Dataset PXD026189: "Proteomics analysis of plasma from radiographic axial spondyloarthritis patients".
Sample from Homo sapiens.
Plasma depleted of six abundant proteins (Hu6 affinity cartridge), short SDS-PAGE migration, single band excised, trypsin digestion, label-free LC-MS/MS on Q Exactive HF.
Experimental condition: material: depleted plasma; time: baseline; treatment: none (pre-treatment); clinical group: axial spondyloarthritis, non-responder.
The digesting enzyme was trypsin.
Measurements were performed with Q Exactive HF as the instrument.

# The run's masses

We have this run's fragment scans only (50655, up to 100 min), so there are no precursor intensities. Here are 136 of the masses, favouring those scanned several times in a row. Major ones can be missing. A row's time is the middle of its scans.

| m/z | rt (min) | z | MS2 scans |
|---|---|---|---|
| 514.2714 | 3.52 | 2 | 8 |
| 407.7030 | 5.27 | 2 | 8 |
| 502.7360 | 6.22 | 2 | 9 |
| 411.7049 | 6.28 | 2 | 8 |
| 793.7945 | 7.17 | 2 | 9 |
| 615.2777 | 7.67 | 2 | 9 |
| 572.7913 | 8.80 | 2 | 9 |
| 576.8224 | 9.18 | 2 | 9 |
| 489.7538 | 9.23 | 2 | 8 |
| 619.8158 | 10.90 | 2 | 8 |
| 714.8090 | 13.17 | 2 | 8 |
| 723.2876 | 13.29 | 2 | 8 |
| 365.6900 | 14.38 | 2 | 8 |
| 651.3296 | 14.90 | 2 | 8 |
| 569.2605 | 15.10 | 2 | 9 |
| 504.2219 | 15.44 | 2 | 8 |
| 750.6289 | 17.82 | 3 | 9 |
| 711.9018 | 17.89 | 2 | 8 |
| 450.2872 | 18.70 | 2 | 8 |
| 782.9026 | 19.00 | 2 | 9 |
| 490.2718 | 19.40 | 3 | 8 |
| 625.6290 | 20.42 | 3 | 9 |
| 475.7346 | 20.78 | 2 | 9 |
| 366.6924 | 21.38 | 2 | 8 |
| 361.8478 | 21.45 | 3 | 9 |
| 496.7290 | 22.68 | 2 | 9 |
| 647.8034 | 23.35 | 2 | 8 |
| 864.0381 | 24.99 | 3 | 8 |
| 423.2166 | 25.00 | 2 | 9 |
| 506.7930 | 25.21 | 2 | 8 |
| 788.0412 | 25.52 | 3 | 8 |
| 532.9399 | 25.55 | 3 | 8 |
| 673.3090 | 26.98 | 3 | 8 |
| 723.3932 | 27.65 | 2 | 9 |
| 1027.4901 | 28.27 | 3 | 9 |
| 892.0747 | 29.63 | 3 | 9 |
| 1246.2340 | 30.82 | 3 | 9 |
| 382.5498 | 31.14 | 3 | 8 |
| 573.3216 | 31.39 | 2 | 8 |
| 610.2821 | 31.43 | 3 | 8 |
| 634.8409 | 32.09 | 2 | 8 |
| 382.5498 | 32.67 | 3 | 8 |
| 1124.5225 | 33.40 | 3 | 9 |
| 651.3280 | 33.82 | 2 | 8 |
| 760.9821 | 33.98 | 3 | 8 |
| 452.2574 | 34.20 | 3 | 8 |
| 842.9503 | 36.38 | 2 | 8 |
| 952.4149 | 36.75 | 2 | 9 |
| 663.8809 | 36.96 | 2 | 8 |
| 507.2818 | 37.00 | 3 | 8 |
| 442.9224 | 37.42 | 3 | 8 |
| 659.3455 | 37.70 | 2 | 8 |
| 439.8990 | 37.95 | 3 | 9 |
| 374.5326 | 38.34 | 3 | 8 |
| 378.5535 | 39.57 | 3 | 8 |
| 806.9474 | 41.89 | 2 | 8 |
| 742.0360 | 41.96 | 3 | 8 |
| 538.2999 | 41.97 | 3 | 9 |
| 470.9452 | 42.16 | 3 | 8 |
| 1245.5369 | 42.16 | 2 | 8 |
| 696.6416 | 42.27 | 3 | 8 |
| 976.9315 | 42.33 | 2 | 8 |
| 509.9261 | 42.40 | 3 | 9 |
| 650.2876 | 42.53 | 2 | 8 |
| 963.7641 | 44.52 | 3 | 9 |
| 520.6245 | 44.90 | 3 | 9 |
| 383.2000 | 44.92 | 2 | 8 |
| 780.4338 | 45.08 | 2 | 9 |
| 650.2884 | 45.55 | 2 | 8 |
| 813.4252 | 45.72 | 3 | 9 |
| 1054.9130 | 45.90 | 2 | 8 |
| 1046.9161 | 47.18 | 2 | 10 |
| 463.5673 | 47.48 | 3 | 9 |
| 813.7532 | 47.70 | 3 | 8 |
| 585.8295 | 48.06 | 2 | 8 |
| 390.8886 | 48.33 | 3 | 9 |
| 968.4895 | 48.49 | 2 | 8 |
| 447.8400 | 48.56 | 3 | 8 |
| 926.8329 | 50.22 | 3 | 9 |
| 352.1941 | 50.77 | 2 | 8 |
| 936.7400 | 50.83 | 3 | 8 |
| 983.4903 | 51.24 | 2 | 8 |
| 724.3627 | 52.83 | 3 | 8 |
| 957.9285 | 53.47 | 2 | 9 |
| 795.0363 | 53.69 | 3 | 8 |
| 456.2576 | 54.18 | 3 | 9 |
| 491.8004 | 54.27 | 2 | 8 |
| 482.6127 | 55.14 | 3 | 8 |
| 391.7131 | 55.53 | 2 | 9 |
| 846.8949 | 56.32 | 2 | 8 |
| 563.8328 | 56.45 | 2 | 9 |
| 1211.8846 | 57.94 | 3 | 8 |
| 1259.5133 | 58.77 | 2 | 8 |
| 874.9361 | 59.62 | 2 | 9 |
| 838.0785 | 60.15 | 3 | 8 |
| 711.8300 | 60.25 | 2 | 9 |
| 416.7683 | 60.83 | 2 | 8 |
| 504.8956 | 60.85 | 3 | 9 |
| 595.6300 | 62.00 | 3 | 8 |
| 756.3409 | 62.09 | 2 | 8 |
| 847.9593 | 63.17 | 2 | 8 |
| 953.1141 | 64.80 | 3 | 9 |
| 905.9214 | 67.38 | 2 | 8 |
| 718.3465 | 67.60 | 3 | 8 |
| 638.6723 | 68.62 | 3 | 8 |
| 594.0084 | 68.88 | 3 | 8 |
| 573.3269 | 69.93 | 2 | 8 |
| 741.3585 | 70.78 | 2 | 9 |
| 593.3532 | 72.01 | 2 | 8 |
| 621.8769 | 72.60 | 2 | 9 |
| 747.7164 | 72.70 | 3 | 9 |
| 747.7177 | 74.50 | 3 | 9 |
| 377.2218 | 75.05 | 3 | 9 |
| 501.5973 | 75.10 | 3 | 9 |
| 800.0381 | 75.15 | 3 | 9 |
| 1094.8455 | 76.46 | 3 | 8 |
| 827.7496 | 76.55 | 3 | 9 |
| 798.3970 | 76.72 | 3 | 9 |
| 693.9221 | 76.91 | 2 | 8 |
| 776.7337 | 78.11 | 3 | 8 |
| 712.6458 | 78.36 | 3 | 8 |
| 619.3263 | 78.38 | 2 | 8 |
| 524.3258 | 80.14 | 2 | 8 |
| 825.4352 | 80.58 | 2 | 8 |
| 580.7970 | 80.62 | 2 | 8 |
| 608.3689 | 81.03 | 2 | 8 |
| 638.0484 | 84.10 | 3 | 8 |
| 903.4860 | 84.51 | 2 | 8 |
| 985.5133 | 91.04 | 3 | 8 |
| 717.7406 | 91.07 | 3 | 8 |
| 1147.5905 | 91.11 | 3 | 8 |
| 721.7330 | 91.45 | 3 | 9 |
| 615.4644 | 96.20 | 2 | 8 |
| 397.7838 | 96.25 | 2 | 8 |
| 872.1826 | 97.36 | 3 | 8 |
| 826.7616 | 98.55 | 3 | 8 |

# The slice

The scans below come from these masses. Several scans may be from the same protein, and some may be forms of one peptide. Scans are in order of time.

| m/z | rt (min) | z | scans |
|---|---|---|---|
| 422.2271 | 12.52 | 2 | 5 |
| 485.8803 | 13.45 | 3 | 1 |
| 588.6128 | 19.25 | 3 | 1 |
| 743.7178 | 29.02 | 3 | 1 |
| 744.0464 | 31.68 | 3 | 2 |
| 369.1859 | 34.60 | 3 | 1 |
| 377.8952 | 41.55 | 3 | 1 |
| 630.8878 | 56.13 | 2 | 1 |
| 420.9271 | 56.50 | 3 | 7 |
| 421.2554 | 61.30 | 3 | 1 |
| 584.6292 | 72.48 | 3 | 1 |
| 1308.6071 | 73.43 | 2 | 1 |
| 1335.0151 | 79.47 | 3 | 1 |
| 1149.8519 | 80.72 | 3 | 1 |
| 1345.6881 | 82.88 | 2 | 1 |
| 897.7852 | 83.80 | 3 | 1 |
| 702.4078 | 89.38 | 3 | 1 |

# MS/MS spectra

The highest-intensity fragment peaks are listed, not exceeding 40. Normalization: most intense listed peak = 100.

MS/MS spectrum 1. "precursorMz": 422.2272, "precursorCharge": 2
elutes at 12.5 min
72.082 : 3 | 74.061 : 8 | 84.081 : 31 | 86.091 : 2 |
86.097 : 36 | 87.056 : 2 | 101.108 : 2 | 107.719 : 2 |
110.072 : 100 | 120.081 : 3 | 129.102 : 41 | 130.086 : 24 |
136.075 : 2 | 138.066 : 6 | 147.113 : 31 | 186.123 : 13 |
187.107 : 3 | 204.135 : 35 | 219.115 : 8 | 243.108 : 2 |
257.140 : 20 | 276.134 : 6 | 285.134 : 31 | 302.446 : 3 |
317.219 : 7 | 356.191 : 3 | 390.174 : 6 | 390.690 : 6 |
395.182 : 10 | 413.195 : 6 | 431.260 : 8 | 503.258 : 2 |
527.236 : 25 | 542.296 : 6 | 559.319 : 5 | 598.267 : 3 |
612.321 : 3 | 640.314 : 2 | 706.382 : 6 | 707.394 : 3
Sequence: HFQNLGK, probability 0.99
Source protein: Afamin (AFM, P43652)
Fragment ions:
147.113  y1
204.135  y2
317.219  y3
431.260  y4
559.319  y5
706.382  y6
285.134  b2
413.195  b3
527.236  b4
640.314  b5
129.102  y1-H2O
130.086  y1-NH3
186.123  y2-H2O
187.107  y2-NH3
542.296  y5-NH3
395.182  b3-H2O
257.140  a2
612.321  a5
243.108  internal-QN
276.134  internal-FQ
356.191  internal-QNL
390.174  internal-FQN
503.258  internal-FQNL
84.081  imm. K-NH3
86.097  imm. L/I
87.056  imm. N
101.108  imm. K
110.072  imm. H
120.081  imm. F

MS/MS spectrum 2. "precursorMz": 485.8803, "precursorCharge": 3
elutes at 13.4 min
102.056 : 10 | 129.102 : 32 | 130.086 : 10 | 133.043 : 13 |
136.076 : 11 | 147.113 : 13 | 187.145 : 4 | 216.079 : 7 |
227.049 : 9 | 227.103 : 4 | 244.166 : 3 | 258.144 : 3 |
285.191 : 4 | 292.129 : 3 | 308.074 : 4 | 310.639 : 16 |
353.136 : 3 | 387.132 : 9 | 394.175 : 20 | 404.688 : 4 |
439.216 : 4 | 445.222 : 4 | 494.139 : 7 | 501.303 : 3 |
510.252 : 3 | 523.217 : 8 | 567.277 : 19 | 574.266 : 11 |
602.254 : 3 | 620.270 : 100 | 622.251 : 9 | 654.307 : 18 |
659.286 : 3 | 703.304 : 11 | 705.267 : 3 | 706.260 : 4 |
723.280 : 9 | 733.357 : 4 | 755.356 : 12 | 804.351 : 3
Sequence: C[+57.0215]M[+15.9949]ADKTLPEC[+57.0215]SK, probability 0.99
Source protein: Afamin (AFM, P43652)
Fragment ions:
147.113  y1
394.175  y3
523.217  y4
620.270  y5
310.639  y5++
733.357  y6
308.074  b2
494.139  b4
723.280  b6
129.102  y1-H2O
130.086  y1-NH3
602.254  y5-H2O
659.286  b6-CH4SO
705.267  b6-H2O
706.260  b6-NH3
353.136  b6-H2O++
133.043  a1
227.103  internal-PE
387.132  internal-PEC[+57.0215]
102.056  imm. E

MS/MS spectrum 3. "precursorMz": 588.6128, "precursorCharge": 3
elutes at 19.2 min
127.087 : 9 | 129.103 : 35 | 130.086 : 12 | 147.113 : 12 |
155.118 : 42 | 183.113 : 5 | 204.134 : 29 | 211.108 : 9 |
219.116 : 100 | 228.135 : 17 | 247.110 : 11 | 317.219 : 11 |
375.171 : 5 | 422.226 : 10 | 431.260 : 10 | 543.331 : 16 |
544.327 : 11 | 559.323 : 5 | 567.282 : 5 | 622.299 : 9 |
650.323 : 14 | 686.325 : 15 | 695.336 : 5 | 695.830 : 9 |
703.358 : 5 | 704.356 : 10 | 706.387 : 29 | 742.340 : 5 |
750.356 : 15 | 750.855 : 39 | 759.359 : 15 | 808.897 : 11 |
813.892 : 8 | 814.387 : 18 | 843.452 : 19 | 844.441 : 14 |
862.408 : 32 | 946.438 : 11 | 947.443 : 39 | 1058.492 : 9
Relative to scan 1, the neutral mass is about 920.38 Da heavier. Recurring here: scan 1's y1, y2, y3, y4, y5 and y6.
Sequence: M[+15.9949]VQQ[+0.9840]EC[+57.0215]KHFQNLGK, probability 0.90
Source protein: Afamin (AFM, P43652)
Fragment ions:
147.113  y1
204.134  y2
317.219  y3
431.260  y4
559.323  y5
706.387  y6
843.452  y7
422.226  y7++
695.336  y11++
759.359  y12++
808.897  y13++
247.110  b2
375.171  b3
129.103  y1-H2O
130.086  y1-NH3
622.299  y10-NH3++
686.325  y11-H2O++
750.356  y12-H2O++
750.855  y12-NH3++
183.113  b2-CH4SO
219.116  a2
567.282  p-CH4SO+++
228.135  internal-VQ

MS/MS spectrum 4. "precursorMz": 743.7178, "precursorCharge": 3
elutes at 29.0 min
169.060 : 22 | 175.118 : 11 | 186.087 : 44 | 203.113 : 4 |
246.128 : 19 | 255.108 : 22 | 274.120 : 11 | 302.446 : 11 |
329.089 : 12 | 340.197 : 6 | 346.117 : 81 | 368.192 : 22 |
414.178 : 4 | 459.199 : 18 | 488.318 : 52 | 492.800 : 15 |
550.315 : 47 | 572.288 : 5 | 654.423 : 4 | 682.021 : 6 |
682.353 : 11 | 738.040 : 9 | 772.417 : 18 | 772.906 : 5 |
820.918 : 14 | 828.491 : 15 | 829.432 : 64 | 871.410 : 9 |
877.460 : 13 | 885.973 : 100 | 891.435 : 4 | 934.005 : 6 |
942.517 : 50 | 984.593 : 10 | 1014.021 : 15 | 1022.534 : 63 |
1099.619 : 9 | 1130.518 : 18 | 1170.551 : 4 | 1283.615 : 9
Sequence: GQC[+57.0215]IINSNKDDRPKDLSLR, probability 0.99
Source protein: Afamin (AFM, P43652)
Fragment ions:
175.118  y1
488.318  y4
828.491  y7
984.593  y8
492.800  y8++
1099.619  y9
550.315  y9++
772.417  y13++
829.432  y14++
885.973  y15++
942.517  y16++
1022.534  y17++
682.021  y17+++
186.087  b2
346.117  b3
459.199  b4
572.288  b5
1130.518  b10
871.410  b15++
820.918  y14-NH3++
877.460  y15-NH3++
934.005  y16-NH3++
1014.021  y17-NH3++
169.060  b2-NH3
329.089  b3-NH3
738.040  p-NH3+++
246.128  internal-C[+57.0215]I-CO
274.120  internal-C[+57.0215]I
682.353  y17+++ M+1

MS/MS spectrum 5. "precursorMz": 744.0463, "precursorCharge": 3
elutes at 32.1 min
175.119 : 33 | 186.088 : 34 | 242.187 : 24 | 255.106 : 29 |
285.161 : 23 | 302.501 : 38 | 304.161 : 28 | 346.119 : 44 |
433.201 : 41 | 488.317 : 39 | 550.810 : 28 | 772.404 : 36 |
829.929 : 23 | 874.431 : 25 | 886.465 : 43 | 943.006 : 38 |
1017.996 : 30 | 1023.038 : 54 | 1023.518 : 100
Against scan 4, the neutral mass is about 0.99 Da heavier. Shared peaks include that scan's b2, b3, y1, y4 and y13++. Moved by the same mass, divided by the ion's charge: that scan's y14++ to 829.929, y15++ to 886.465, y16++ to 943.006, y17++ to 1023.038.
Sequence: GQC[+57.0215]IIN[+0.9840]SNKDDRPKDLSLR, probability 0.75; GQC[+57.0215]IINSN[+0.9840]KDDRPKDLSLR, probability 0.05
Source protein: Afamin (AFM, P43652), if the peptide is right
Fragment ions, assuming the first:
175.119  y1
488.317  y4
772.404  y13++
829.929  y14++
886.465  y15++
943.006  y16++
1023.038  y17++
186.088  b2
346.119  b3

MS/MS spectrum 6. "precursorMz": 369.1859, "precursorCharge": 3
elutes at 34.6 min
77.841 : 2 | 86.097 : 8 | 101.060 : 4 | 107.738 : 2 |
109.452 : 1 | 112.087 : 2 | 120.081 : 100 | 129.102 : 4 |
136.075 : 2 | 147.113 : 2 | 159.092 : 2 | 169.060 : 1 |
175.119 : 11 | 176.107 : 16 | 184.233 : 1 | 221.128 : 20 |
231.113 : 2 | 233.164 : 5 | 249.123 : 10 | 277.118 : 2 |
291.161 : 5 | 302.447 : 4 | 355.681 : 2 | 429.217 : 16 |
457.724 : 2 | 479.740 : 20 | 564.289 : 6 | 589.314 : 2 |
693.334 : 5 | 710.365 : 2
Sequence: FTFEYSRR, probability 0.99
Source protein: Afamin (AFM, P43652)
Fragment ions:
175.119  y1
291.161  y4++
355.681  y5++
429.217  y6++
479.740  y7++
249.123  b2
564.289  y4-NH3
693.334  y5-NH3
231.113  b2-H2O
221.128  a2
277.118  internal-FE
112.087  imm. R-NH3
120.081  imm. F
136.075  imm. Y

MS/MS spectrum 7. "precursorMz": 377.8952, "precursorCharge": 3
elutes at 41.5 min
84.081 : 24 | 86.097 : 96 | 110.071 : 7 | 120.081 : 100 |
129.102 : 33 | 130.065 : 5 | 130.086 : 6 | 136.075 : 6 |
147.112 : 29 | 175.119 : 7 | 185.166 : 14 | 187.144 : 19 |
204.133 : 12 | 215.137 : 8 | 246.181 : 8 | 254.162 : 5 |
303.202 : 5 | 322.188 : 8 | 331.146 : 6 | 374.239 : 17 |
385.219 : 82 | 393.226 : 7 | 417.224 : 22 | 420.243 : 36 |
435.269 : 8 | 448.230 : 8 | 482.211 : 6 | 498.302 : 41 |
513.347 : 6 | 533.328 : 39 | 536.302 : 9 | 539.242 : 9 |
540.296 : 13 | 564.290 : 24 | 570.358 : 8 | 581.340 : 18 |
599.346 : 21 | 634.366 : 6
Sequence: RIDITLSSVK, probability 0.99
Source protein: Galectin-3-binding protein (LGALS3BP, Q08380)
Fragment ions:
147.112  y1
246.181  y2
420.243  y4
533.328  y5
385.219  b3
498.302  b4
599.346  b5
129.102  y1-H2O
130.086  y1-NH3
581.340  b5-H2O
187.144  internal-IT-CO
215.137  internal-IT
84.081  imm. K-NH3
86.097  imm. L/I

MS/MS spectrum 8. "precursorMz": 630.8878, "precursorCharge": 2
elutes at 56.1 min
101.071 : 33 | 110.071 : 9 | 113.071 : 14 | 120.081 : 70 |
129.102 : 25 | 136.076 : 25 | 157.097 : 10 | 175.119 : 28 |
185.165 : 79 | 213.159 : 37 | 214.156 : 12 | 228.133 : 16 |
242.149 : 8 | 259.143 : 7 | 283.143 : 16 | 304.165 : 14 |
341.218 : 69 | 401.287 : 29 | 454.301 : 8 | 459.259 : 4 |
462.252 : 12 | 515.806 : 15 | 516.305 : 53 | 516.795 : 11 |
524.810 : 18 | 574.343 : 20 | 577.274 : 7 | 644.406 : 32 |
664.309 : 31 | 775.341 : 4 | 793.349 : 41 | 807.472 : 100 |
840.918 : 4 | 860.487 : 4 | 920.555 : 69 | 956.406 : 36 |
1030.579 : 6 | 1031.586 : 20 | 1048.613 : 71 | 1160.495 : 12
Sequence: IVQIYKDLLR, probability 0.99
Source protein: Afamin (AFM, P43652)
Fragment ions:
175.119  y1
401.287  y3
644.406  y5
807.472  y6
920.555  y7
1048.613  y8
524.810  y8++
574.343  y9++
213.159  b2
341.218  b3
454.301  b4
860.487  b7
1031.586  y8-NH3
515.806  y8-H2O++
185.165  a2
214.156  internal-QI-CO
228.133  internal-VQ
242.149  internal-QI
101.071  imm. Q
136.076  imm. Y

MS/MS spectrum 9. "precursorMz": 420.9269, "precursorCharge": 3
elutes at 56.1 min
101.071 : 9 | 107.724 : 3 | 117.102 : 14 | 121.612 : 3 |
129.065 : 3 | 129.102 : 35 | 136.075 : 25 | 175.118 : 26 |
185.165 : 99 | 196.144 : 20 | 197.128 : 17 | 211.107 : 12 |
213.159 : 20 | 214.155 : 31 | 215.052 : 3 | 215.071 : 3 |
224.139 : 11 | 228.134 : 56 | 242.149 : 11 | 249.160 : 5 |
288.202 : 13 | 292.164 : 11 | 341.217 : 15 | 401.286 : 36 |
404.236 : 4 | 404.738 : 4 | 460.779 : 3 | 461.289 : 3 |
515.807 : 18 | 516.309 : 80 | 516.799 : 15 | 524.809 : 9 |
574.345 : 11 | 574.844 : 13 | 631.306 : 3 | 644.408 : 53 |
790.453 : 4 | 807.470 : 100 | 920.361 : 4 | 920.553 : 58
Same neutral mass as scan 8, in a different charge state and at about the same time. Shared peaks include that scan's b3, y1, y3, y5, y6, y7, y8++ and y9++.
Sequence: IVQIYKDLLR, probability 0.99
Source protein: Afamin (AFM, P43652)
Fragment ions:
175.118  y1
288.202  y2
401.286  y3
516.309  y4
644.408  y5
807.470  y6
404.236  y6++
920.553  y7
460.779  y7++
524.809  y8++
574.345  y9++
213.159  b2
341.217  b3
515.807  y8-H2O++
185.165  a2
214.155  internal-QI-CO
228.134  internal-VQ
242.149  internal-QI
292.164  internal-YK
101.071  imm. Q
136.075  imm. Y
404.738  y6++ M+1
574.844  y9++ M+1

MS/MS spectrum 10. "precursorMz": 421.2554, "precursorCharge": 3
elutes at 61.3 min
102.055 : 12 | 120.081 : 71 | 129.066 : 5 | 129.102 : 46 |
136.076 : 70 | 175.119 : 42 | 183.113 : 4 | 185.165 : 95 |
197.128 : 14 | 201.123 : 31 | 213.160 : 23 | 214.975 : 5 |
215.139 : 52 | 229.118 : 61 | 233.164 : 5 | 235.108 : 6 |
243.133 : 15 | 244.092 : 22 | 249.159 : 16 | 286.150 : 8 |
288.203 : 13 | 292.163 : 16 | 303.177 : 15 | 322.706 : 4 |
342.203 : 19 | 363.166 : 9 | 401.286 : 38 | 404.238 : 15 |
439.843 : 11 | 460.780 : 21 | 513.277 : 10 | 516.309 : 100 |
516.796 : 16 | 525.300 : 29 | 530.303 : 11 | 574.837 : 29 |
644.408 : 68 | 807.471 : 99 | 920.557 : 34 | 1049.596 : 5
Relative to scan 8, this peptide measures about 0.98 Da heavier. Shared peaks include scan 8's b2, y1, y3, y5, y6 and y7. Moved by the same mass, divided by the ion's charge: scan 8's b3 to 342.203, y8 to 1049.596, y8++ to 525.300, y9++ to 574.837.
Sequence: IVQ[+0.9840]IYKDLLR, probability 0.99
Source protein: Afamin (AFM, P43652)
Fragment ions:
175.119  y1
288.203  y2
401.286  y3
516.309  y4
644.408  y5
322.706  y5++
807.471  y6
404.238  y6++
920.557  y7
460.780  y7++
1049.596  y8
525.300  y8++
574.837  y9++
213.160  b2
342.203  b3
185.165  a2
201.123  internal-VQ[+0.9840]-CO
215.139  internal-Q[+0.9840]I-CO
229.118  internal-VQ[+0.9840]
243.133  internal-Q[+0.9840]I
292.163  internal-YK
136.076  imm. Y

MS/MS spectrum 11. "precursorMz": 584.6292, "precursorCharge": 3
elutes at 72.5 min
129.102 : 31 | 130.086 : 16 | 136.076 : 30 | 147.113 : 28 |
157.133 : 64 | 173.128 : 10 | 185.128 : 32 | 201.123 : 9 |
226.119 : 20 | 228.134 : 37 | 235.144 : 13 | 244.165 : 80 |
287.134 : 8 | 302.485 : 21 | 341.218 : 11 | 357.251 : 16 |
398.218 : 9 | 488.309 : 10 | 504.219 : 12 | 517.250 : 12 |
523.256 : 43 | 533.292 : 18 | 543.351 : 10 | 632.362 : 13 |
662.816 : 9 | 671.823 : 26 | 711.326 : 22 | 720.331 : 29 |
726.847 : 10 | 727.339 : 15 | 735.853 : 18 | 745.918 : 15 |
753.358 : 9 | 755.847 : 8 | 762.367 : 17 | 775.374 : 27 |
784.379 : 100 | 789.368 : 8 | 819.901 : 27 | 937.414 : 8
Sequence: IAPQLSTEELVSLGEK and a calcium ion in place of two protons (+37.947 Da), position not fixed by the fragments, probability 0.40
Source protein: Afamin (AFM, P43652), if the peptide is right
Fragment ions:
147.113  y1
533.292  y5
632.362  y6
671.823  y12++
735.853  y13++
784.379  y14++
523.256  y14+++
819.901  y15++
185.128  b2
129.102  y1-H2O
130.086  y1-NH3
662.816  y12-H2O++
726.847  y13-H2O++
727.339  y13-NH3++
775.374  y14-H2O++
157.133  a2
173.128  internal-LS-CO
201.123  internal-LS
226.119  internal-PQ

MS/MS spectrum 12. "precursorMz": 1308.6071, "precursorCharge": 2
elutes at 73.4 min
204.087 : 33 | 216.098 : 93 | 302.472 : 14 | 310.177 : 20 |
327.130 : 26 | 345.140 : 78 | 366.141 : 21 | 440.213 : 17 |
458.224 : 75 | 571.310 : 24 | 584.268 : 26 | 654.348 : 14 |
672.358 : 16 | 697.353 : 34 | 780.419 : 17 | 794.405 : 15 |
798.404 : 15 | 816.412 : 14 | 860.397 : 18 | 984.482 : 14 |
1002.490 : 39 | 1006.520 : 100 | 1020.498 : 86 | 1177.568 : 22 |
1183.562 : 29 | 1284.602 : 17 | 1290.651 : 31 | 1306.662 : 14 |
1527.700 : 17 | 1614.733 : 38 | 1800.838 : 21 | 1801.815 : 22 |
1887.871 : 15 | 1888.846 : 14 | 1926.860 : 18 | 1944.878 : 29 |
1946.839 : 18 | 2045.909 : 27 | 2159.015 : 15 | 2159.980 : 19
Sequence: unidentified

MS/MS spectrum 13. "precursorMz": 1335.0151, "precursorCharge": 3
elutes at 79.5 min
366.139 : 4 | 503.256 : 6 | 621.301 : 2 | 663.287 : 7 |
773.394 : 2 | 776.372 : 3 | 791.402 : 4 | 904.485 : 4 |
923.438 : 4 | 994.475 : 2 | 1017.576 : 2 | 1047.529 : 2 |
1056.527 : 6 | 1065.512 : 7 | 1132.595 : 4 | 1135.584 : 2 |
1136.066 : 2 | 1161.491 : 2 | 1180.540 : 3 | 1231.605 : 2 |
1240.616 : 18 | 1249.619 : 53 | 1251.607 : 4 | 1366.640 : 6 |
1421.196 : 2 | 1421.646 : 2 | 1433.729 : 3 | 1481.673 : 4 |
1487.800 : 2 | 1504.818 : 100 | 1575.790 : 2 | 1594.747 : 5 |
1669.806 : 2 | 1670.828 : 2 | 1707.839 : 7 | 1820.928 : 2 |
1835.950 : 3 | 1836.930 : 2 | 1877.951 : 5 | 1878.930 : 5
Sequence: AAYSYRPGPGAGPGPAAGAALPDQSFLWNVFQRVDKDR, probability 0.30
Fragment ions:
1669.806  b19
1421.196  b29++
1835.950  b21-H2O
1836.930  b21-NH3

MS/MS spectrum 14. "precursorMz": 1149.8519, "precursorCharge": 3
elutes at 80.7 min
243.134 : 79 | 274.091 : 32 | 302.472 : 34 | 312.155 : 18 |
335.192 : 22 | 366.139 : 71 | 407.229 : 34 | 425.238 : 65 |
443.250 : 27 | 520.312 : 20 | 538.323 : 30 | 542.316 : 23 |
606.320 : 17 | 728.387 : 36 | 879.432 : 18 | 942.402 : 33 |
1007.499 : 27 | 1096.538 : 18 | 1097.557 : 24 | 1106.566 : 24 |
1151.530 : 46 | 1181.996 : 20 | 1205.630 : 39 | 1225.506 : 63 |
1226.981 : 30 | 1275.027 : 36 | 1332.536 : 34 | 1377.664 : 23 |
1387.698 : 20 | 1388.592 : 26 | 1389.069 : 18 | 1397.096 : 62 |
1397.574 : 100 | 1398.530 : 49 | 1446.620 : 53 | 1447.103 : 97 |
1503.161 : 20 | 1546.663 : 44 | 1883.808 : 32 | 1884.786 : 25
Sequence: ELISLVEDVSSNYDGC[+57.0215]C[+57.0215]EGDVVQC[+57.0215]IRDTSK, probability 0.99
Source protein: Afamin (AFM, P43652)
Fragment ions:
335.192  y3
606.320  y5
879.432  y7
1007.499  y8
1106.566  y9
1205.630  y10
1377.664  y12
1883.808  y16
942.402  y16++
1181.996  y20++
1225.506  y21++
1275.027  y22++
1332.536  y23++
1397.096  y24++
1446.620  y25++
1503.161  y26++
1546.663  y27++
243.134  b2
443.250  b4
425.238  b4-H2O
538.323  b5-H2O

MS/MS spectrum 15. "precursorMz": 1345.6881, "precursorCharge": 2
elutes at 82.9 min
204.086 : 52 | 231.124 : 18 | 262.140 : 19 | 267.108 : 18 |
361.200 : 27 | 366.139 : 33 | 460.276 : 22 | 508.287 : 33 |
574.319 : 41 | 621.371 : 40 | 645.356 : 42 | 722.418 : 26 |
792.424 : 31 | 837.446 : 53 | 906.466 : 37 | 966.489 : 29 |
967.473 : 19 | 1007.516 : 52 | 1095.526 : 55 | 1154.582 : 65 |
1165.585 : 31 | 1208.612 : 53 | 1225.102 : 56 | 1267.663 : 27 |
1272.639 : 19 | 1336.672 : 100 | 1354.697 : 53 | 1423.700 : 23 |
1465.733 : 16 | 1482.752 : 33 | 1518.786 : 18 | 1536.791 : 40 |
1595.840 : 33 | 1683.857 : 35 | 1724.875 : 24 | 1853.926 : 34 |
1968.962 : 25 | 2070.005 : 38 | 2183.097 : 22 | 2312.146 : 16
Sequence: LKHELTDEELQSLFTNFANVVDK, probability 0.99
Source protein: Afamin (AFM, P43652)
Fragment ions:
262.140  y2
460.276  y4
574.319  y5
645.356  y6
792.424  y7
906.466  y8
1007.516  y9
1154.582  y10
1267.663  y11
1354.697  y12
1482.752  y13
1595.840  y14
1724.875  y15
1853.926  y16
1968.962  y17
2070.005  y18
2183.097  y19
2312.146  y20
1225.102  y21++
508.287  b4
621.371  b5
722.418  b6
837.446  b7
966.489  b8
1095.526  b9
1208.612  b10
1336.672  b11
1423.700  b12
1536.791  b13
1683.857  b14
1165.585  b20++
1272.639  b22++
1465.733  y13-NH3
1518.786  b13-H2O
267.108  internal-HE

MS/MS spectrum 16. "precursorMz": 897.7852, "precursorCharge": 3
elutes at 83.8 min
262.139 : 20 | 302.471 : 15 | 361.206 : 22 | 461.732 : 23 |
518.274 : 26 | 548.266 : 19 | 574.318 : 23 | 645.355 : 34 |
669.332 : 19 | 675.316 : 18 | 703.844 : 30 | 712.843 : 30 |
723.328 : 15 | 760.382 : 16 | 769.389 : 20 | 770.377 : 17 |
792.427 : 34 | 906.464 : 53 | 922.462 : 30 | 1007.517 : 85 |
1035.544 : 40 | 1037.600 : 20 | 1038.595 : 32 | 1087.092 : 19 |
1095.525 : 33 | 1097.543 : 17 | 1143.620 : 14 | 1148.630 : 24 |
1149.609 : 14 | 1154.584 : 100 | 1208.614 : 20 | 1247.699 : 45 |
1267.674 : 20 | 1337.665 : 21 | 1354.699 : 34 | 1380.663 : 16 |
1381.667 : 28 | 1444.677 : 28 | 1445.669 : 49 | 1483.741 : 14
Against scan 15, this peptide measures about 0.97 Da heavier. The peaks in common include scan 15's y5, y6, y7, y8, y9, y10, y11 and y12. Moved by the same mass: scan 15's b11 to 1337.665, y13 to 1483.741.
Sequence: LKHELTDEELQ[+0.9840]SLFTNFANVVDK, probability 0.99
Source protein: Afamin (AFM, P43652)
Fragment ions:
262.139  y2
361.206  y3
574.318  y5
645.355  y6
792.427  y7
906.464  y8
1007.517  y9
1154.584  y10
1267.674  y11
1354.699  y12
1483.741  y13
1095.525  b9
548.266  b9++
1208.614  b10
1337.665  b11
669.332  b11++
712.843  b12++
769.389  b13++
703.844  b12-H2O++
760.382  b13-H2O++

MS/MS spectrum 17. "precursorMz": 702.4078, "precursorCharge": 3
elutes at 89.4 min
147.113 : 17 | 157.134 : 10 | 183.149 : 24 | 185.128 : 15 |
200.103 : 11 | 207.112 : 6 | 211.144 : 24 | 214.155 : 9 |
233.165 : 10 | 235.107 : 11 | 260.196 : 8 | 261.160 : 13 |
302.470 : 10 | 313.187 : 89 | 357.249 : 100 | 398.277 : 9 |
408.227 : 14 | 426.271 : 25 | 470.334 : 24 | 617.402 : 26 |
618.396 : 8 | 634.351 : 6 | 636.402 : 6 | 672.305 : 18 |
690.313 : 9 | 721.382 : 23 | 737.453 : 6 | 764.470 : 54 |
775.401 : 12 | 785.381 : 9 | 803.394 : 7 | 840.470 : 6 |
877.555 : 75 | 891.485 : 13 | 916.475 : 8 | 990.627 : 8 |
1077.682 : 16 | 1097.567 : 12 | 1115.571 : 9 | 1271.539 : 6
Sequence: IAQLPLTGSM[+15.9949]SIIFFLPLK, probability 0.99
Source protein: Pigment epithelium-derived factor (SERPINF1, P36955)
Fragment ions:
147.113  y1
260.196  y2
357.249  y3
470.334  y4
617.402  y5
764.470  y6
877.555  y7
1077.682  y9
840.470  y15++
185.128  b2
313.187  b3
426.271  b4
636.402  b6
737.453  b7
1115.571  b11
618.396  b6-H2O
1097.567  b11-H2O
157.134  a2
398.277  a4
183.149  internal-LP-CO
200.103  internal-AQ
211.144  internal-LP
233.165  internal-IF-CO
261.160  internal-IF
408.227  internal-IFF

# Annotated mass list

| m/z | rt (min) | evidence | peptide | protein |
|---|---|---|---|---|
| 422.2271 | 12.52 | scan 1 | HFQNLGK | AFM |
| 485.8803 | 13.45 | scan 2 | C[+57.0215]M[+15.9949]ADKTLPEC[+57.0215]SK | AFM |
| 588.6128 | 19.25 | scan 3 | M[+15.9949]VQQ[+0.9840]EC[+57.0215]KHFQNLGK | AFM |
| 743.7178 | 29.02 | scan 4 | GQC[+57.0215]IINSNKDDRPKDLSLR | AFM |
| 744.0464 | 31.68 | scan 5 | GQC[+57.0215]IIN[+0.9840]SNKDDRPKDLSLR (uncertain) | AFM, if the peptide is right |
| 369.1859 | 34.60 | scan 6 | FTFEYSRR | AFM |
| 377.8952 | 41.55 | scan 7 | RIDITLSSVK | LGALS3BP |
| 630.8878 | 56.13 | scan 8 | IVQIYKDLLR | AFM |
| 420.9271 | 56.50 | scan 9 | IVQIYKDLLR | AFM |
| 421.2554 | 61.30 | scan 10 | IVQ[+0.9840]IYKDLLR | AFM |
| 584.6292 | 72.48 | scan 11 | IAPQLSTEELVSLGEK with a calcium ion in place of two protons (+37.947 Da) (unlocalised) (only a guess) | AFM, if the peptide is right |
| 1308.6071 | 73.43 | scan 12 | unlabelled | - |
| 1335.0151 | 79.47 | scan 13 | AAYSYRPGPGAGPGPAAGAALPDQSFLWNVFQRVDKDR (only a guess) | - |
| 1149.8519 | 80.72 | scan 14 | ELISLVEDVSSNYDGC[+57.0215]C[+57.0215]EGDVVQC[+57.0215]IRDTSK | AFM |
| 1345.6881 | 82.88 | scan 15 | LKHELTDEELQSLFTNFANVVDK | AFM |
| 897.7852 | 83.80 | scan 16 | LKHELTDEELQ[+0.9840]SLFTNFANVVDK | AFM |
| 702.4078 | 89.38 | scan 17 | IAQLPLTGSM[+15.9949]SIIFFLPLK | SERPINF1 |

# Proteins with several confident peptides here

- Scans 1, 2, 3, 4, 6, 8, 9, 10, 14, 15 and 16: 8 peptides of Afamin (AFM, P43652). These scans cover residues 77-88, 254-283, 311-329, 354-361, 373-382, 411-424 and 557-579 of its 599 residues. Scans 5 and 11 may belong here too.